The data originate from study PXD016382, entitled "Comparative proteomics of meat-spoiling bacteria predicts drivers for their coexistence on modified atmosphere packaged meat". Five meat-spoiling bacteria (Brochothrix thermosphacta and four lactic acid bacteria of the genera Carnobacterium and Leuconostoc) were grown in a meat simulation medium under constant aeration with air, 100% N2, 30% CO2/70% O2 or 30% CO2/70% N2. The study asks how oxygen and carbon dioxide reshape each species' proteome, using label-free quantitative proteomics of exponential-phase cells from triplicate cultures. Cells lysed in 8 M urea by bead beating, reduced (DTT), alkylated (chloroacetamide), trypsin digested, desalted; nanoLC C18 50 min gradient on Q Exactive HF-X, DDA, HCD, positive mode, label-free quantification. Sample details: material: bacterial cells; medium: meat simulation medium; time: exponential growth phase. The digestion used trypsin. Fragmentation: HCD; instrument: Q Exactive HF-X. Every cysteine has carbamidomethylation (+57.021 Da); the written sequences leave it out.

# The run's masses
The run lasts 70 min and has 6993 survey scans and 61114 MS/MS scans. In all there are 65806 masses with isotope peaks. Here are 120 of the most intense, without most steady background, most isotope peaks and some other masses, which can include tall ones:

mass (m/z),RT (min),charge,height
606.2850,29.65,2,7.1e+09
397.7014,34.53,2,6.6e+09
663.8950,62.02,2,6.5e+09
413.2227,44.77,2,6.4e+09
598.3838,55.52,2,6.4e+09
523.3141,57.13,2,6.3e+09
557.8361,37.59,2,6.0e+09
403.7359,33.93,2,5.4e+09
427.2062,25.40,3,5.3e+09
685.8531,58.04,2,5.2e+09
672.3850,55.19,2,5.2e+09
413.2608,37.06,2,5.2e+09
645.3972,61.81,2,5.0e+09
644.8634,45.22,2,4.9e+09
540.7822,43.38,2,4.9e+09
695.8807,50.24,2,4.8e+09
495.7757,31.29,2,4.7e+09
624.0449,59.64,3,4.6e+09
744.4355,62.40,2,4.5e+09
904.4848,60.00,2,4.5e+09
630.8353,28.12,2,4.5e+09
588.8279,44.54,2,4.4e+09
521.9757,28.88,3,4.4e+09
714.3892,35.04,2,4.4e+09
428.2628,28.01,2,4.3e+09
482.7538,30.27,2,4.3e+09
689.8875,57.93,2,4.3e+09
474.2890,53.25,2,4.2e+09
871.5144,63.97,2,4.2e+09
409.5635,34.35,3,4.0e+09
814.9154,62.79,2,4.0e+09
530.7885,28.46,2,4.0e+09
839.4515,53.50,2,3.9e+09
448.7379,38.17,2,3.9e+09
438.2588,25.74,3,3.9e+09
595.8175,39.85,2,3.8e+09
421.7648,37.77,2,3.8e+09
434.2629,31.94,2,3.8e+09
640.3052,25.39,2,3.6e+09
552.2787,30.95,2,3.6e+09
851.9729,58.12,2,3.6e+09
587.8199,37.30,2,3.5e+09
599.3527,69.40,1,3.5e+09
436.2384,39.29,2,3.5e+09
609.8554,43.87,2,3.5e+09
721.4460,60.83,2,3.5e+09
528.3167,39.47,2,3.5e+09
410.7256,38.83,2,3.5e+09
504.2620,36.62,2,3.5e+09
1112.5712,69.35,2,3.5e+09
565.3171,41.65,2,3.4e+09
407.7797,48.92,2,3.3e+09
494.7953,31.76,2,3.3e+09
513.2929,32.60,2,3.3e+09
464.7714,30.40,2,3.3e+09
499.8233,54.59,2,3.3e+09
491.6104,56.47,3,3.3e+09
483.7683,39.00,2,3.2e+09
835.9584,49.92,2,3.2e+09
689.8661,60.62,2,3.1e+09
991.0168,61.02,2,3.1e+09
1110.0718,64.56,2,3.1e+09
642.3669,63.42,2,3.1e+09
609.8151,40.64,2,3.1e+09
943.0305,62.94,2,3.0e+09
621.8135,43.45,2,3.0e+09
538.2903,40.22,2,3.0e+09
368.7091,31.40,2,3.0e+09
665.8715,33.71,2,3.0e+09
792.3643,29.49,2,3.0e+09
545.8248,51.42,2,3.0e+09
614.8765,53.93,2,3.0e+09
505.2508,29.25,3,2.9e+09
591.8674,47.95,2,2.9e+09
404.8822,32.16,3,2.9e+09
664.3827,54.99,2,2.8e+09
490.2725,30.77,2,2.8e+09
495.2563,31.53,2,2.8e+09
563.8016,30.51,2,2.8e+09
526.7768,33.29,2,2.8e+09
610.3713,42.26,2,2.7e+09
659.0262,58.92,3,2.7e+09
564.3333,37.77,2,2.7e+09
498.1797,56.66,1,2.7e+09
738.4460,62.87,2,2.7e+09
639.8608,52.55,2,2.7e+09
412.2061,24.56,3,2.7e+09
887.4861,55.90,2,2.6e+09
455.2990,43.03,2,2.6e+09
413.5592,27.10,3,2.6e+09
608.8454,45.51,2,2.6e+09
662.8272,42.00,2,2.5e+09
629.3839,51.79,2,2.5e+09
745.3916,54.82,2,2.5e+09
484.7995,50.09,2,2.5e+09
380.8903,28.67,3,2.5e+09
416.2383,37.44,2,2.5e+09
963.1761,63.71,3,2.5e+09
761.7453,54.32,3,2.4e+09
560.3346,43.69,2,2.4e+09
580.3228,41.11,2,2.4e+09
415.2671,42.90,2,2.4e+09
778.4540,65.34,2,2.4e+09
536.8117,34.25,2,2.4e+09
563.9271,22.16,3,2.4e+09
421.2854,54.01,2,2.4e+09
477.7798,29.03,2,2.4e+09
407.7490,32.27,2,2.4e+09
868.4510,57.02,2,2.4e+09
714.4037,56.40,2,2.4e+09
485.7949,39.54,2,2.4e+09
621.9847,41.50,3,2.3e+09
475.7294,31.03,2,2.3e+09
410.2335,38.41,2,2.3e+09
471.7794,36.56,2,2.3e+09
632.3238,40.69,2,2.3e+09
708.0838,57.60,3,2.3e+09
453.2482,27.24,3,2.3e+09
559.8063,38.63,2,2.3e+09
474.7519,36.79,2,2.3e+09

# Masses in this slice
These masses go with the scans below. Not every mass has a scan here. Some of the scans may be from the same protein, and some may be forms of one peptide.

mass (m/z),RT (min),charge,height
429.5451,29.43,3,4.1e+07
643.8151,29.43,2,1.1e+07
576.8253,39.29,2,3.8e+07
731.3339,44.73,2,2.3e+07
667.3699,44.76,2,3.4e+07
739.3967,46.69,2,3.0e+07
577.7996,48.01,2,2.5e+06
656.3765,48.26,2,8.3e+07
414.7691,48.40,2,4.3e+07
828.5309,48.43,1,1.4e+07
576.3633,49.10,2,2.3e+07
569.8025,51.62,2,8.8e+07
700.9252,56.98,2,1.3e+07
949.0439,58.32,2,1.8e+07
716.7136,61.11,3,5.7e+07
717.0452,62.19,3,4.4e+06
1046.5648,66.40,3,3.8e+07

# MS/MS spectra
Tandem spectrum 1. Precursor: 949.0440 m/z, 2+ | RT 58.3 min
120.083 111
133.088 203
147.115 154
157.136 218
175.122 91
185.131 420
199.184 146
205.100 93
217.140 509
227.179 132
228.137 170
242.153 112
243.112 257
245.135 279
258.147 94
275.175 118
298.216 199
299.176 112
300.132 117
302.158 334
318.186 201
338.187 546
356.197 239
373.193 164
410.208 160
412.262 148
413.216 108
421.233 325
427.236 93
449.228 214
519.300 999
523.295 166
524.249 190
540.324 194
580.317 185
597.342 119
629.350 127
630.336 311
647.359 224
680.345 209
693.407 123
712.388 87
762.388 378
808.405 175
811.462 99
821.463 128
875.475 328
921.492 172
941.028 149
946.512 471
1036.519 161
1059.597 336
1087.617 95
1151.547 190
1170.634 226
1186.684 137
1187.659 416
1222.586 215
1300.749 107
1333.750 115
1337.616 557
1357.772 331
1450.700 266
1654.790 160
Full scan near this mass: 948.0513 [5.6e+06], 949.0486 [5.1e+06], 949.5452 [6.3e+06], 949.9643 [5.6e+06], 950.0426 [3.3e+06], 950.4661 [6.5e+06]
Possible sequences:
  ALLNQGIQLAIDQPFQK: firm
Explained peaks:
- y1, 147.115
- y2, 275.175
- y4, 519.300
- y5, 647.359
- y6, 762.388
- y7, 875.475
- y8, 946.512
- y9, 1059.597
- y10, 1187.659
- y11, 1300.749
- y12, 1357.772
- b2, 185.131
- b3, 298.216
- b4, 412.262
- b5, 540.324
- b6, 597.342
- y2-NH3, 258.147
- y5-NH3, 630.336
- y10-NH3, 1170.634
- b5-NH3, 523.295
- b6-NH3, 580.317
- b7-NH3, 693.407
- b8-NH3, 821.463
- a2, 157.136
- int LL-CO, 199.184
- int LL, 227.179
- int LN, 228.137
- int IQ, 242.153
- int NQ, 243.112
- int QGI, 299.176
- int NQG, 300.132
- int LNQ, 356.197
- int QPF, 373.193
- int QGIQ, 427.236
- Imm-F, 120.083
Likely also present: MIGFIDADDIQGVADYR [z=2] - y1 175.122, b2 245.135, b3 302.158, y2 338.187, b4 449.228, y6 680.345, y7 808.405, y8 921.492, y9 1036.519, y10 1151.547, y11 1222.586, y12 1337.616, y13 1450.700, y15 1654.790

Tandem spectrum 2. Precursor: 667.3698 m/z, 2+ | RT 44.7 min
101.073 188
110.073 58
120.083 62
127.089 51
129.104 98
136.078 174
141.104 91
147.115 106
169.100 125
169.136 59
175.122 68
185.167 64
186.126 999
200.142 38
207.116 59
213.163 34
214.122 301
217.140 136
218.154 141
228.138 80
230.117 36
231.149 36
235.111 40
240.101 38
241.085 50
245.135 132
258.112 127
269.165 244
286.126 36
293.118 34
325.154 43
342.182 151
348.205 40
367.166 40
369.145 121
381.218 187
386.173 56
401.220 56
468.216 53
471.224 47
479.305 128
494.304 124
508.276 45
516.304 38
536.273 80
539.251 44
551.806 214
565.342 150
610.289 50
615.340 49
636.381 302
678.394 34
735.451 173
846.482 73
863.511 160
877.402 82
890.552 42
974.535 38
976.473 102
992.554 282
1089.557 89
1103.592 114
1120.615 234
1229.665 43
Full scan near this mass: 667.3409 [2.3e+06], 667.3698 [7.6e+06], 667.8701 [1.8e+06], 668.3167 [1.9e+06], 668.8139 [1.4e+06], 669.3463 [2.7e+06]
Possible sequences:
  NVQEQVAALYAK: firm
Explained peaks:
- y1, 147.115
- y2, 218.154
- y3, 381.218
- y4, 494.304
- y5, 565.342
- y6, 636.381
- y7, 735.451
- y8, 863.511
- y9, 992.554
- y10, 1120.615
- b2, 214.122
- b3, 342.182
- b4, 471.224
- y1-H2O, 129.104
- y2-H2O, 200.142
- y8-NH3, 846.482
- y9-H2O, 974.535
- y10-NH3, 1103.592
- y10-H2O++, 551.806
- b3-NH3, 325.154
- a2, 186.126
- int YA-CO, 207.116
- int VQ, 228.138
- int QE-CO, 230.117
- int YA, 235.111
- int QE-H2O, 240.101
- int QE, 258.112
- int QEQ, 386.173
- Imm-Q, 101.073
- Imm-Y, 136.078

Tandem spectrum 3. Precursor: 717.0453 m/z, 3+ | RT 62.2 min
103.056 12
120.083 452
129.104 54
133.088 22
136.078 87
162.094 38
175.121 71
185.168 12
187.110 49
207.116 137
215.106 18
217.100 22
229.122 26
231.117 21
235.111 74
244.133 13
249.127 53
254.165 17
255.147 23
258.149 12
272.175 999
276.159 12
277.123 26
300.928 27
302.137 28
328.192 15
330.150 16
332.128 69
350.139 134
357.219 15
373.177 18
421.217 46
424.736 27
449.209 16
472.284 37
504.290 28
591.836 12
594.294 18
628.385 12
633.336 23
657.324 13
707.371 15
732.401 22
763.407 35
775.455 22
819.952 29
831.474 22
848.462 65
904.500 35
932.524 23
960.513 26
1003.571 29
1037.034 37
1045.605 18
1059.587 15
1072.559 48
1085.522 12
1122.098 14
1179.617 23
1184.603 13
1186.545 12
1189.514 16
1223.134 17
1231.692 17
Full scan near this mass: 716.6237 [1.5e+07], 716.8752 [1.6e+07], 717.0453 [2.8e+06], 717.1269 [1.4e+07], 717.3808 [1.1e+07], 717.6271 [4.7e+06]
Possible sequences:
  EFAYIN[Deamidated]DLHILEFAPVEK: good
Explained peaks:
- y2, 276.159
- y4, 472.284
- y8, 932.524
- y9, 1045.605
- y10++, 591.836
- y13++, 763.407
- y14++, 819.952
- b2, 277.123
- y1-H2O, 129.104
- y2-H2O, 258.149
- y3-H2O, 357.219
- b3-H2O, 330.150
- a2, 249.127
- Imm-F, 120.083
- Imm-Y, 136.078

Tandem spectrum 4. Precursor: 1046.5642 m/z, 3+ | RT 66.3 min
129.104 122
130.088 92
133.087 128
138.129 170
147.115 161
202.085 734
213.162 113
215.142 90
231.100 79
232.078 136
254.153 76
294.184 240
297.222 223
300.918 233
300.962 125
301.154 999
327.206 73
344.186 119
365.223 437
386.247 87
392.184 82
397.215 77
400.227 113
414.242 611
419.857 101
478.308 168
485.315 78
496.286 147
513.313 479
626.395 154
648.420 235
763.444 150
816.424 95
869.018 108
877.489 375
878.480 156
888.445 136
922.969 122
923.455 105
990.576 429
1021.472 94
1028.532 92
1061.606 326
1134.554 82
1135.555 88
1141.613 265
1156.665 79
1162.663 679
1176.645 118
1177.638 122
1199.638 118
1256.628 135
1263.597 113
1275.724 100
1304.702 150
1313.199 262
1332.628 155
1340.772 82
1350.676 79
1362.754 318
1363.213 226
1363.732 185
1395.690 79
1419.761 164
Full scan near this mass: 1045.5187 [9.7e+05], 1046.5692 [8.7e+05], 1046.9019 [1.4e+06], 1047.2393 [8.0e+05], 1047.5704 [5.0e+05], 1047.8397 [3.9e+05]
Possible sequences:
  SNVLVLDDPTNHLDLESITALNDGLIAFK: firm
Explained peaks:
- y1, 147.115
- y2, 294.184
- y3, 365.223
- y4, 478.308
- y6, 648.420
- y7, 763.444
- y8, 877.489
- y9, 990.576
- y10, 1061.606
- y11, 1162.663
- y12, 1275.724
- y13, 1362.754
- y21++, 1141.613
- y23++, 1256.628
- y24++, 1313.199
- b2, 202.085
- b3, 301.154
- b4, 414.242
- b5, 513.313
- b6, 626.395
- b16++, 888.445
- y1-H2O, 129.104
- y1-NH3, 130.088
- y24-NH3++, 1304.702
- b4-NH3, 397.215
- b5-NH3, 496.286
- b17-H2O++, 922.969
- b17-NH3++, 923.455
- a4, 386.247
- a5, 485.315
- int VL, 213.162
- int IT, 215.142
- int NVL, 327.206
- int TALN, 400.227

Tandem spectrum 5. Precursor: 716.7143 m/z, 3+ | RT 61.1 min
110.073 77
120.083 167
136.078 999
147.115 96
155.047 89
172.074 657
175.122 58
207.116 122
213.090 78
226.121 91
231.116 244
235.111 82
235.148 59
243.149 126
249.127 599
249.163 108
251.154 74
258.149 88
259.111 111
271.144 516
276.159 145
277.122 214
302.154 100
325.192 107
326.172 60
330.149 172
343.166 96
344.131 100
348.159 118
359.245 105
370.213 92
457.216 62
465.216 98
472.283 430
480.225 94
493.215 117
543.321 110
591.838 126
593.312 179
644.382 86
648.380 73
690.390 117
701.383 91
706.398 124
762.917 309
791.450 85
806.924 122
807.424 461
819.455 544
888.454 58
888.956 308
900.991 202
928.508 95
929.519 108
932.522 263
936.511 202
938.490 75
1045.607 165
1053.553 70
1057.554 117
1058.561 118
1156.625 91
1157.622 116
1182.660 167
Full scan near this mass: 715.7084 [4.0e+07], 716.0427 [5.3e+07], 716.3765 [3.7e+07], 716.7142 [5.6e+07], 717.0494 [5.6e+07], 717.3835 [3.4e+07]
Against scan 3, the neutral mass is about 0.99 Da lighter. Recurring here: scan 3's b2, y2, y4, y8, y9 and y10++. Moved by the same mass, divided by the ion's charge: that scan's y13++ to 762.917, y14++ to 819.455.
Possible sequences:
  EFAYINDLHILEFAPVEK: firm
Explained peaks:
- y1, 147.115
- y2, 276.159
- y4, 472.283
- y5, 543.321
- y6, 690.390
- y8, 932.522
- y9, 1045.607
- y10, 1182.660
- y10++, 591.838
- y11++, 648.380
- y13++, 762.917
- y14++, 819.455
- y15++, 900.991
- y16++, 936.511
- b2, 277.122
- b3, 348.159
- y2-H2O, 258.149
- b2-H2O, 259.111
- b3-H2O, 330.149
- b4-H2O, 493.215
- a2, 249.127
- int AY-CO, 207.116
- int AY, 235.111
- int LH, 251.154
- int IND, 343.166
- int NDLH, 480.225
- Imm-H, 110.073
- Imm-F, 120.083
- Imm-Y, 136.078

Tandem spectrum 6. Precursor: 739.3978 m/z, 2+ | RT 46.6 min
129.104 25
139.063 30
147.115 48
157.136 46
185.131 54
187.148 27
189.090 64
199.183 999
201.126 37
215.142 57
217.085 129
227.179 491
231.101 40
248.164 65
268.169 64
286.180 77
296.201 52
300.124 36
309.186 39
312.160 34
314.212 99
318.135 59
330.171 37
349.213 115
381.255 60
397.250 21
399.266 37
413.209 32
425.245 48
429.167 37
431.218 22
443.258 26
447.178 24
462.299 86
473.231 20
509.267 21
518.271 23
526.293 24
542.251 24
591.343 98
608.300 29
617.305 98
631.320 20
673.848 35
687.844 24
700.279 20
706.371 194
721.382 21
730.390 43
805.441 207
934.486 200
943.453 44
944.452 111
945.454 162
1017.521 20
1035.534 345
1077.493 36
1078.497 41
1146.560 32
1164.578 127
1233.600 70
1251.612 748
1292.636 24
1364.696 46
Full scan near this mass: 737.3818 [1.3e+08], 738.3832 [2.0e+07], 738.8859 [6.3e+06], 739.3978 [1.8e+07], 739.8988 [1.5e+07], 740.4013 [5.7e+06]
Possible sequences:
  LLSETEVDELTTK: firm
Explained peaks:
- y1, 147.115
- y2, 248.164
- y3, 349.213
- y4, 462.299
- y5, 591.343
- y6, 706.371
- y7, 805.441
- y8, 934.486
- y9, 1035.534
- y9++, 518.271
- y10, 1164.578
- y11, 1251.612
- y12, 1364.696
- b2, 227.179
- b3, 314.212
- b4, 443.258
- y1-H2O, 129.104
- y9-H2O, 1017.521
- y9-H2O++, 509.267
- y10-H2O, 1146.560
- y11-H2O, 1233.600
- y11-H2O++, 617.305
- y12-H2O++, 673.848
- b3-H2O, 296.201
- b4-H2O, 425.245
- b5-H2O, 526.293
- a2, 199.183
- p-H2O++, 730.390
- int LT-CO, 187.148
- int SE-CO, 189.090
- int LS, 201.126
- int LT, 215.142
- int SE, 217.085
- int ET, 231.101
- int SET-H2O, 300.124
- int LSE-H2O, 312.160
- int SET, 318.135
- int LSE, 330.171
- int LSET, 431.218
- int SETE, 447.178

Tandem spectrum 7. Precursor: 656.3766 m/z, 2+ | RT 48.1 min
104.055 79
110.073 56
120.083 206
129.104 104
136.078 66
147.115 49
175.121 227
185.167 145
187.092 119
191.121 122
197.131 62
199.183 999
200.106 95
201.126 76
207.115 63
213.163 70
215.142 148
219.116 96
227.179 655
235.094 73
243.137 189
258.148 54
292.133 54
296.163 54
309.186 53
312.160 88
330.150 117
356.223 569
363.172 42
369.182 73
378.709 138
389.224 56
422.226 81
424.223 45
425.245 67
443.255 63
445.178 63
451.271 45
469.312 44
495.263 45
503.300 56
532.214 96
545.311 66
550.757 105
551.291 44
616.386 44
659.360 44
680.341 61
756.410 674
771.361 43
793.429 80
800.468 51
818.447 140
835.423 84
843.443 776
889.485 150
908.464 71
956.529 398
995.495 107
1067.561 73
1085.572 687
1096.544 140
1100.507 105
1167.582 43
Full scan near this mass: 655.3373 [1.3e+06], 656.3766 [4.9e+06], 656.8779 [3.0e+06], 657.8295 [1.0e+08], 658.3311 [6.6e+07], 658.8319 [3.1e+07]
Possible sequences:
  IIEISPNGVVDR: firm
Explained peaks:
- y1, 175.121
- y5, 545.311
- y6, 659.360
- y7, 756.410
- y7++, 378.709
- y8, 843.443
- y8++, 422.226
- y9, 956.529
- y10, 1085.572
- b2, 227.179
- b3, 356.223
- b4, 469.312
- y10-H2O, 1067.561
- a2, 199.183
- int IS, 201.126
- int IE-CO, 215.142
- int IE, 243.137
- int IEIS, 443.255

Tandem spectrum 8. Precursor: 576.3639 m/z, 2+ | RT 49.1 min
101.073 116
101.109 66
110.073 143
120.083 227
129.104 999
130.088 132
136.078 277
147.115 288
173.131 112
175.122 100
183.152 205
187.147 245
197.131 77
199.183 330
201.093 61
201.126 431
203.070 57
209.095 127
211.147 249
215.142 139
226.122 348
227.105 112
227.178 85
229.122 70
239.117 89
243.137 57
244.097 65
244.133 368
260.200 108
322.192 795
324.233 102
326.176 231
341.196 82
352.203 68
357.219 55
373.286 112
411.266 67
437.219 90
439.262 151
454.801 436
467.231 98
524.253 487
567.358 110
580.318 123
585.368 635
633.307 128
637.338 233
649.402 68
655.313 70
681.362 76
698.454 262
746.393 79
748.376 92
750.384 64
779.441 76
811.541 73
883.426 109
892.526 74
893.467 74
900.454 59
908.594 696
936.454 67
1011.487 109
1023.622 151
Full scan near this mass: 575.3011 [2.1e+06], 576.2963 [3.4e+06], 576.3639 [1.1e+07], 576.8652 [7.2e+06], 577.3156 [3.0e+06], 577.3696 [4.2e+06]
Possible sequences:
  KDPIIPDLIK: firm
Explained peaks:
- y1, 147.115
- y2, 260.200
- y3, 373.286
- y5, 585.368
- y6, 698.454
- y7, 811.541
- y8, 908.594
- y8++, 454.801
- y9, 1023.622
- b2, 244.133
- b5, 567.358
- b7, 779.441
- b8, 892.526
- y1-H2O, 129.104
- y1-NH3, 130.088
- b2-H2O, 226.122
- b2-NH3, 227.105
- a1, 101.109
- int PII, 324.233
- int DPI, 326.176
- int DPII, 439.262
- int PIIPDL, 649.402
Likely also present: LIEAYDQFIYEGHK [z=3] - b2 227.178, y3 341.196, y5 633.307, y6 746.393, y7 893.467

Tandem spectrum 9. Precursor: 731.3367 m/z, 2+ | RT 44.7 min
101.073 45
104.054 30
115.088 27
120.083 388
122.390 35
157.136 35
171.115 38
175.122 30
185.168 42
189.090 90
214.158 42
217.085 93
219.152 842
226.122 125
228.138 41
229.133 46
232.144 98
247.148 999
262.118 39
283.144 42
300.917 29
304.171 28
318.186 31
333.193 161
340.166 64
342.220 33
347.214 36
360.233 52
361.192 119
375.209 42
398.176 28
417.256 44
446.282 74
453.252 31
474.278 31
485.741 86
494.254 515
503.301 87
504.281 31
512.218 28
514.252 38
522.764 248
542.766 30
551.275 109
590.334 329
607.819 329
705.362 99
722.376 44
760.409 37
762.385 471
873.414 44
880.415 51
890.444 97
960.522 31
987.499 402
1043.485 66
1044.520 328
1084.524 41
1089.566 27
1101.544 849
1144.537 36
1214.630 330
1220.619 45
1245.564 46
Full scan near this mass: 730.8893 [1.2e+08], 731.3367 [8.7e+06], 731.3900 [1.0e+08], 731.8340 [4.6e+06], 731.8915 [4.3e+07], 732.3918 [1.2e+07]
Possible sequences:
  SETTYDNFLEDK: good
Explained peaks:
- y4, 504.281
- y7, 880.415
- y8, 1043.485
- y9, 1144.537
- y10, 1245.564
- b2, 217.085
- a2, 189.090
- Imm-F, 120.083
Likely also present: FVIGGPQGDSGLTGR [z=2] - y1 175.122, y2 232.144, b2 247.148, y3 333.193, b3 360.233, b4 417.256, b5 474.278, y5 503.301, y6 590.334, y7 705.362, y8 762.385, y9 890.444, y10 987.499, y11 1044.520, y12 1101.544, y13 1214.630

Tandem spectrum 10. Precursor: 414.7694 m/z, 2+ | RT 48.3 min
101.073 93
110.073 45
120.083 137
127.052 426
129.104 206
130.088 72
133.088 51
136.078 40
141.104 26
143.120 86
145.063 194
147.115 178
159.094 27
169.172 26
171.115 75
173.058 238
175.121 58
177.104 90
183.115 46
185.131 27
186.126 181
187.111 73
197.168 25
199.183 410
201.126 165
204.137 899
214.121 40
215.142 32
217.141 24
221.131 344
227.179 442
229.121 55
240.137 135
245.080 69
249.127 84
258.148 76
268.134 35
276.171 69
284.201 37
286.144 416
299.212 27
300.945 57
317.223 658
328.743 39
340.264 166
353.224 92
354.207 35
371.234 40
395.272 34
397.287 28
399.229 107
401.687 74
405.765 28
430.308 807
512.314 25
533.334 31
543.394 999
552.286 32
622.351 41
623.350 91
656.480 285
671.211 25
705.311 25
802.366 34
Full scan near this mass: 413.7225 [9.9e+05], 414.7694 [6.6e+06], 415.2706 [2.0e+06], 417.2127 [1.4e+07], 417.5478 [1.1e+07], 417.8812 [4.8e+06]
Possible sequences:
  GDILLIGK: firm
Explained peaks:
- y1, 147.115
- y2, 204.137
- y3, 317.223
- y4, 430.308
- y5, 543.394
- y6, 656.480
- y6++, 328.743
- b2, 173.058
- b3, 286.144
- b4, 399.229
- b5, 512.314
- y1-H2O, 129.104
- y1-NH3, 130.088
- y2-H2O, 186.126
- y2-NH3, 187.111
- y3-H2O, 299.212
- b3-H2O, 268.134
- a2, 145.063
- a3, 258.148
- a4, 371.234
- p-H2O++, 405.765
- int IG-CO, 143.120
- int IG, 171.115
- int IL-CO, 199.183
- int DI-CO, 201.126
- int IL, 227.179
- int DI, 229.121
- int LIG, 284.201
- int ILL, 340.264
- int LLIG, 397.287

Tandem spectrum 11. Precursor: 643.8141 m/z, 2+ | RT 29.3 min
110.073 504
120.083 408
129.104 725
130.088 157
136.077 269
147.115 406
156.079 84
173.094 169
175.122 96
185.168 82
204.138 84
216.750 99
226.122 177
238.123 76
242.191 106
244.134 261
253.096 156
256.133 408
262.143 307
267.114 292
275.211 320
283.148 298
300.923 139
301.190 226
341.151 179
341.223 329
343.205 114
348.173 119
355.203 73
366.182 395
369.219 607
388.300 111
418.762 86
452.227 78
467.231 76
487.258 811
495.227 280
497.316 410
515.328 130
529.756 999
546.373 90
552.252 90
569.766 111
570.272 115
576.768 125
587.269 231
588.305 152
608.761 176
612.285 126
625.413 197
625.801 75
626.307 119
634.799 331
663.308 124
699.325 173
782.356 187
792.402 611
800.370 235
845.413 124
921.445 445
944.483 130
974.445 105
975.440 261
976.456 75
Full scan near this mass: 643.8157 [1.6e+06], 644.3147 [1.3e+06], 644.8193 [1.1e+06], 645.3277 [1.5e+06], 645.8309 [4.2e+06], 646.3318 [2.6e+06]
Possible sequences:
  LDHEGFTPQDK: firm
Explained peaks:
- y1, 147.115
- y2, 262.143
- y4, 487.258
- y5, 588.305
- y7, 792.402
- y8, 921.445
- y9++, 529.756
- y10++, 587.269
- b3, 366.182
- b4, 495.227
- b5, 552.252
- b6, 699.325
- b7, 800.370
- y1-H2O, 129.104
- y1-NH3, 130.088
- y2-H2O, 244.134
- b3-H2O, 348.173
- b7-H2O, 782.356
- a4, 467.231
- int PQ, 226.122
- int DH, 253.096
- int HE, 267.114
- int PQD, 341.151
- Imm-H, 110.073
- Imm-F, 120.083

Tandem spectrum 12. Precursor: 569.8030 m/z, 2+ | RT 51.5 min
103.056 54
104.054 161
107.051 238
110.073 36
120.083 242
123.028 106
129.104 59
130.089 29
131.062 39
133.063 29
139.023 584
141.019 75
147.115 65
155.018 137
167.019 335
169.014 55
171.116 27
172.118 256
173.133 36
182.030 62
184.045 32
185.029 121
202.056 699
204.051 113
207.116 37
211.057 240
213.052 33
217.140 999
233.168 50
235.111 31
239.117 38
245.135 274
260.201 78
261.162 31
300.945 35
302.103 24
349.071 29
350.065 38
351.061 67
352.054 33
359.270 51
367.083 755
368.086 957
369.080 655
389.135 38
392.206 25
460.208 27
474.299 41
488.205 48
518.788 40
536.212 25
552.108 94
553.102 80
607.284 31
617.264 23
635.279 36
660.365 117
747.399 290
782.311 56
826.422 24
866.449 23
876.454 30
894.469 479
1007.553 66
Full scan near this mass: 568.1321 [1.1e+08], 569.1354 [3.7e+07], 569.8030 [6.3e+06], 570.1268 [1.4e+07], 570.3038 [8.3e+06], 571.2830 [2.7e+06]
Possible sequences:
  MLFSGEDVLK: firm
Explained peaks:
- y1, 147.115
- y2, 260.201
- y3, 359.270
- y4, 474.299
- y6, 660.365
- y7, 747.399
- y8, 894.469
- y9, 1007.553
- b2, 245.135
- b3, 392.206
- y1-H2O, 129.104
- y1-NH3, 130.089
- y8-H2O, 876.454
- a2, 217.140
- int GED, 302.103
- int SGED, 389.135
- Imm-M, 104.054
- Imm-F, 120.083

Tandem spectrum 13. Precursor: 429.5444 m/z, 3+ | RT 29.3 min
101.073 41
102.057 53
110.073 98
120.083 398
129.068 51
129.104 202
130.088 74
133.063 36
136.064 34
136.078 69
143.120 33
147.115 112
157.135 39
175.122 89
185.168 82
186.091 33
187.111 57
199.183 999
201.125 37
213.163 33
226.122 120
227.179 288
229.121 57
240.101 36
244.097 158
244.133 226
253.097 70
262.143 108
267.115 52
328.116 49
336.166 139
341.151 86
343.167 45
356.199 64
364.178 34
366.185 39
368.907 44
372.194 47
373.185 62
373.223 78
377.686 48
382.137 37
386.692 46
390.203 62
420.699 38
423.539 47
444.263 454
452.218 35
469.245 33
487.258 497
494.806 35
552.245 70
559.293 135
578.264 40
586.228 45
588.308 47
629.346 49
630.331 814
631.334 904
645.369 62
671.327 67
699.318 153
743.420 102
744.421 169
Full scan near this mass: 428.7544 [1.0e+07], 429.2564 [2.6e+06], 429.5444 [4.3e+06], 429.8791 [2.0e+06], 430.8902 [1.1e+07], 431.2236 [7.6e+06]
The same neutral mass as scan 11, in a different charge state and at about the same time. Shared peaks include scan 11's b3, b5, b6, y1, y2, y4 and y5.
Possible sequences:
  LDHEGFTPQDK: firm
Explained peaks:
- y1, 147.115
- y2, 262.143
- y3, 390.203
- y4, 487.258
- y4++, 244.133
- y5, 588.308
- b2, 229.121
- b3, 366.185
- b5, 552.245
- b6, 699.318
- y1-H2O, 129.104
- y1-NH3, 130.088
- y3-H2O, 372.194
- y4-H2O, 469.245
- y8-H2O++, 452.218
- y10-H2O++, 578.264
- a2, 201.125
- a6, 671.327
- p-H2O+++, 423.539
- int PQD, 341.151
- Imm-Q, 101.073
- Imm-E, 102.057
- Imm-H, 110.073
- Imm-F, 120.083

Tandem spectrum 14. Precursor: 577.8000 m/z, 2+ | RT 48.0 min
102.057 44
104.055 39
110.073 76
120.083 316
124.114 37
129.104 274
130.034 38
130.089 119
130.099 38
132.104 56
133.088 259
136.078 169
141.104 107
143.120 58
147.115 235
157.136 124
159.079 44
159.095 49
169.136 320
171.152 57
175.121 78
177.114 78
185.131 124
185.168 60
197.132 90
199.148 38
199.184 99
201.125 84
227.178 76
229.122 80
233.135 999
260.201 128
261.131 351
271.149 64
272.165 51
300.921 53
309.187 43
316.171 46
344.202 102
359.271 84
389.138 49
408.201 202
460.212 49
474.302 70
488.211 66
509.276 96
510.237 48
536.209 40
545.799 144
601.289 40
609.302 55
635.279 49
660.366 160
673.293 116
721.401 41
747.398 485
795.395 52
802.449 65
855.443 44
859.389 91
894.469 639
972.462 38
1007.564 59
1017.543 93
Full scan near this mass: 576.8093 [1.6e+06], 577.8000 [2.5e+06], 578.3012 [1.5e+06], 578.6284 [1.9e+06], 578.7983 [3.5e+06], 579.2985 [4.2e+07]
Relative to scan 12, the neutral mass is about 15.99 Da heavier. The peaks in common include scan 12's y1, y2, y3, y4, y6, y7, y8 and y9. Moved by the same mass: scan 12's b2 to 261.131, b3 to 408.201.
Possible sequences:
  M[Oxidation]LFSGEDVLK: firm
Explained peaks:
- y1, 147.115
- y2, 260.201
- y3, 359.271
- y4, 474.302
- y6, 660.366
- y7, 747.398
- y8, 894.469
- y9, 1007.564
- b2, 261.131
- b3, 408.201
- y1-H2O, 129.104
- y1-NH3, 130.089
- b2-CH4SO, 197.132
- b3-CH4SO, 344.202
- a2, 233.135
- p-CH4SO++, 545.799
- int SGED, 389.138
- Imm-E, 102.057
- Imm-M, 104.055
- Imm-F, 120.083

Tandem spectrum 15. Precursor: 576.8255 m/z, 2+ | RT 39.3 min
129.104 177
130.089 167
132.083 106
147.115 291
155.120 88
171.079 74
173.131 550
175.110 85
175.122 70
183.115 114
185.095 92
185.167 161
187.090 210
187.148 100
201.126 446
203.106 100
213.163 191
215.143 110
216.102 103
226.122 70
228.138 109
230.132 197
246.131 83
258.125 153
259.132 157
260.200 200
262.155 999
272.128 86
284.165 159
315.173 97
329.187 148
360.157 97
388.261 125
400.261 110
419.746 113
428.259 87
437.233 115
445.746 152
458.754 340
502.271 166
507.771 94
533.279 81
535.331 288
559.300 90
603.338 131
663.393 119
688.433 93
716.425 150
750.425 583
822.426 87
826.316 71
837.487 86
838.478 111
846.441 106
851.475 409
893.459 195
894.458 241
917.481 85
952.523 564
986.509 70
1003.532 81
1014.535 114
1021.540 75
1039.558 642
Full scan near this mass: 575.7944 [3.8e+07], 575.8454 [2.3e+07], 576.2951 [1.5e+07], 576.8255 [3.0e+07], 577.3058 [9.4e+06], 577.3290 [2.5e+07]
Possible sequences:
  ISTTSQFQIK: firm
Explained peaks:
- y1, 147.115
- y2, 260.200
- y3, 388.261
- y4, 535.331
- y5, 663.393
- y6, 750.425
- y7, 851.475
- y8, 952.523
- y9, 1039.558
- b2, 201.126
- y1-H2O, 129.104
- y1-NH3, 130.089
- y9-H2O, 1021.540
- b2-H2O, 183.115
- b3-H2O, 284.165
- a2, 173.131
- int TT-CO, 175.110
- int TT-H2O, 185.095
- int TT, 203.106
- int SQ, 216.102

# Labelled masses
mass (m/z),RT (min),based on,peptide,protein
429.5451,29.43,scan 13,LDHEGFTPQDK,N-acetyltransferase domain-containing protein (A0A7Z8G4Z1)
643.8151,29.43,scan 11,LDHEGFTPQDK,N-acetyltransferase domain-containing protein (A0A7Z8G4Z1)
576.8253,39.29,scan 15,ISTTSQFQIK,minC
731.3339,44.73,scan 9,SETTYDNFLEDK,ABC-F family ATPase (A0A2R7ZUQ6)
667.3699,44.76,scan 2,NVQEQVAALYAK,ABC-F family ATPase (A0A2R7ZUQ6)
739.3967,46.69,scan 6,LLSETEVDELTTK,minC
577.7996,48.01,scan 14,M[Oxidation]LFSGEDVLK,ABC-F family ATPase (A0A2R7ZUQ6)
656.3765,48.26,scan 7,IIEISPNGVVDR,ABC-F family ATPase (A0A2R7ZUQ6)
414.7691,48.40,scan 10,GDILLIGK,minC
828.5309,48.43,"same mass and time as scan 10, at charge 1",GDILLIGK,minC
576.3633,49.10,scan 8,KDPIIPDLIK,a variant or close relative of N-acetyltransferase domain-containing protein (A0A7Z8G4Z1)
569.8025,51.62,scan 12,MLFSGEDVLK,ABC-F family ATPase (A0A2R7ZUQ6)
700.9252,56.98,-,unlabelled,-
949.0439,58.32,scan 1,ALLNQGIQLAIDQPFQK,N-acetyltransferase domain-containing protein (A0A7Z8G4Z1)
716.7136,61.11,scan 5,EFAYINDLHILEFAPVEK,minC
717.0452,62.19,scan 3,EFAYIN[Deamidated]DLHILEFAPVEK,minC
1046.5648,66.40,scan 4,SNVLVLDDPTNHLDLESITALNDGLIAFK,ABC-F family ATPase (A0A2R7ZUQ6)

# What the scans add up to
- Scans 1, 8, 11 and 13: 3 peptides of N-acetyltransferase domain-containing protein (CKN69_08830, A0A7Z8G4Z1) or of its close relatives.
- Scans 2, 4, 7, 9, 12 and 14: 5 peptides of ABC-F family ATPase (CKN69_04110, A0A2R7ZUQ6). These scans cover residues 427-436, 459-487 and 507-542 of its 542 residues.
- Scans 3, 5, 6, 10 and 15: 4 peptides of Probable septum site-determining protein MinC (minC, A0A2R8A1P7). These scans cover residues 62-84, 122-129 and 197-214 of its 230 residues.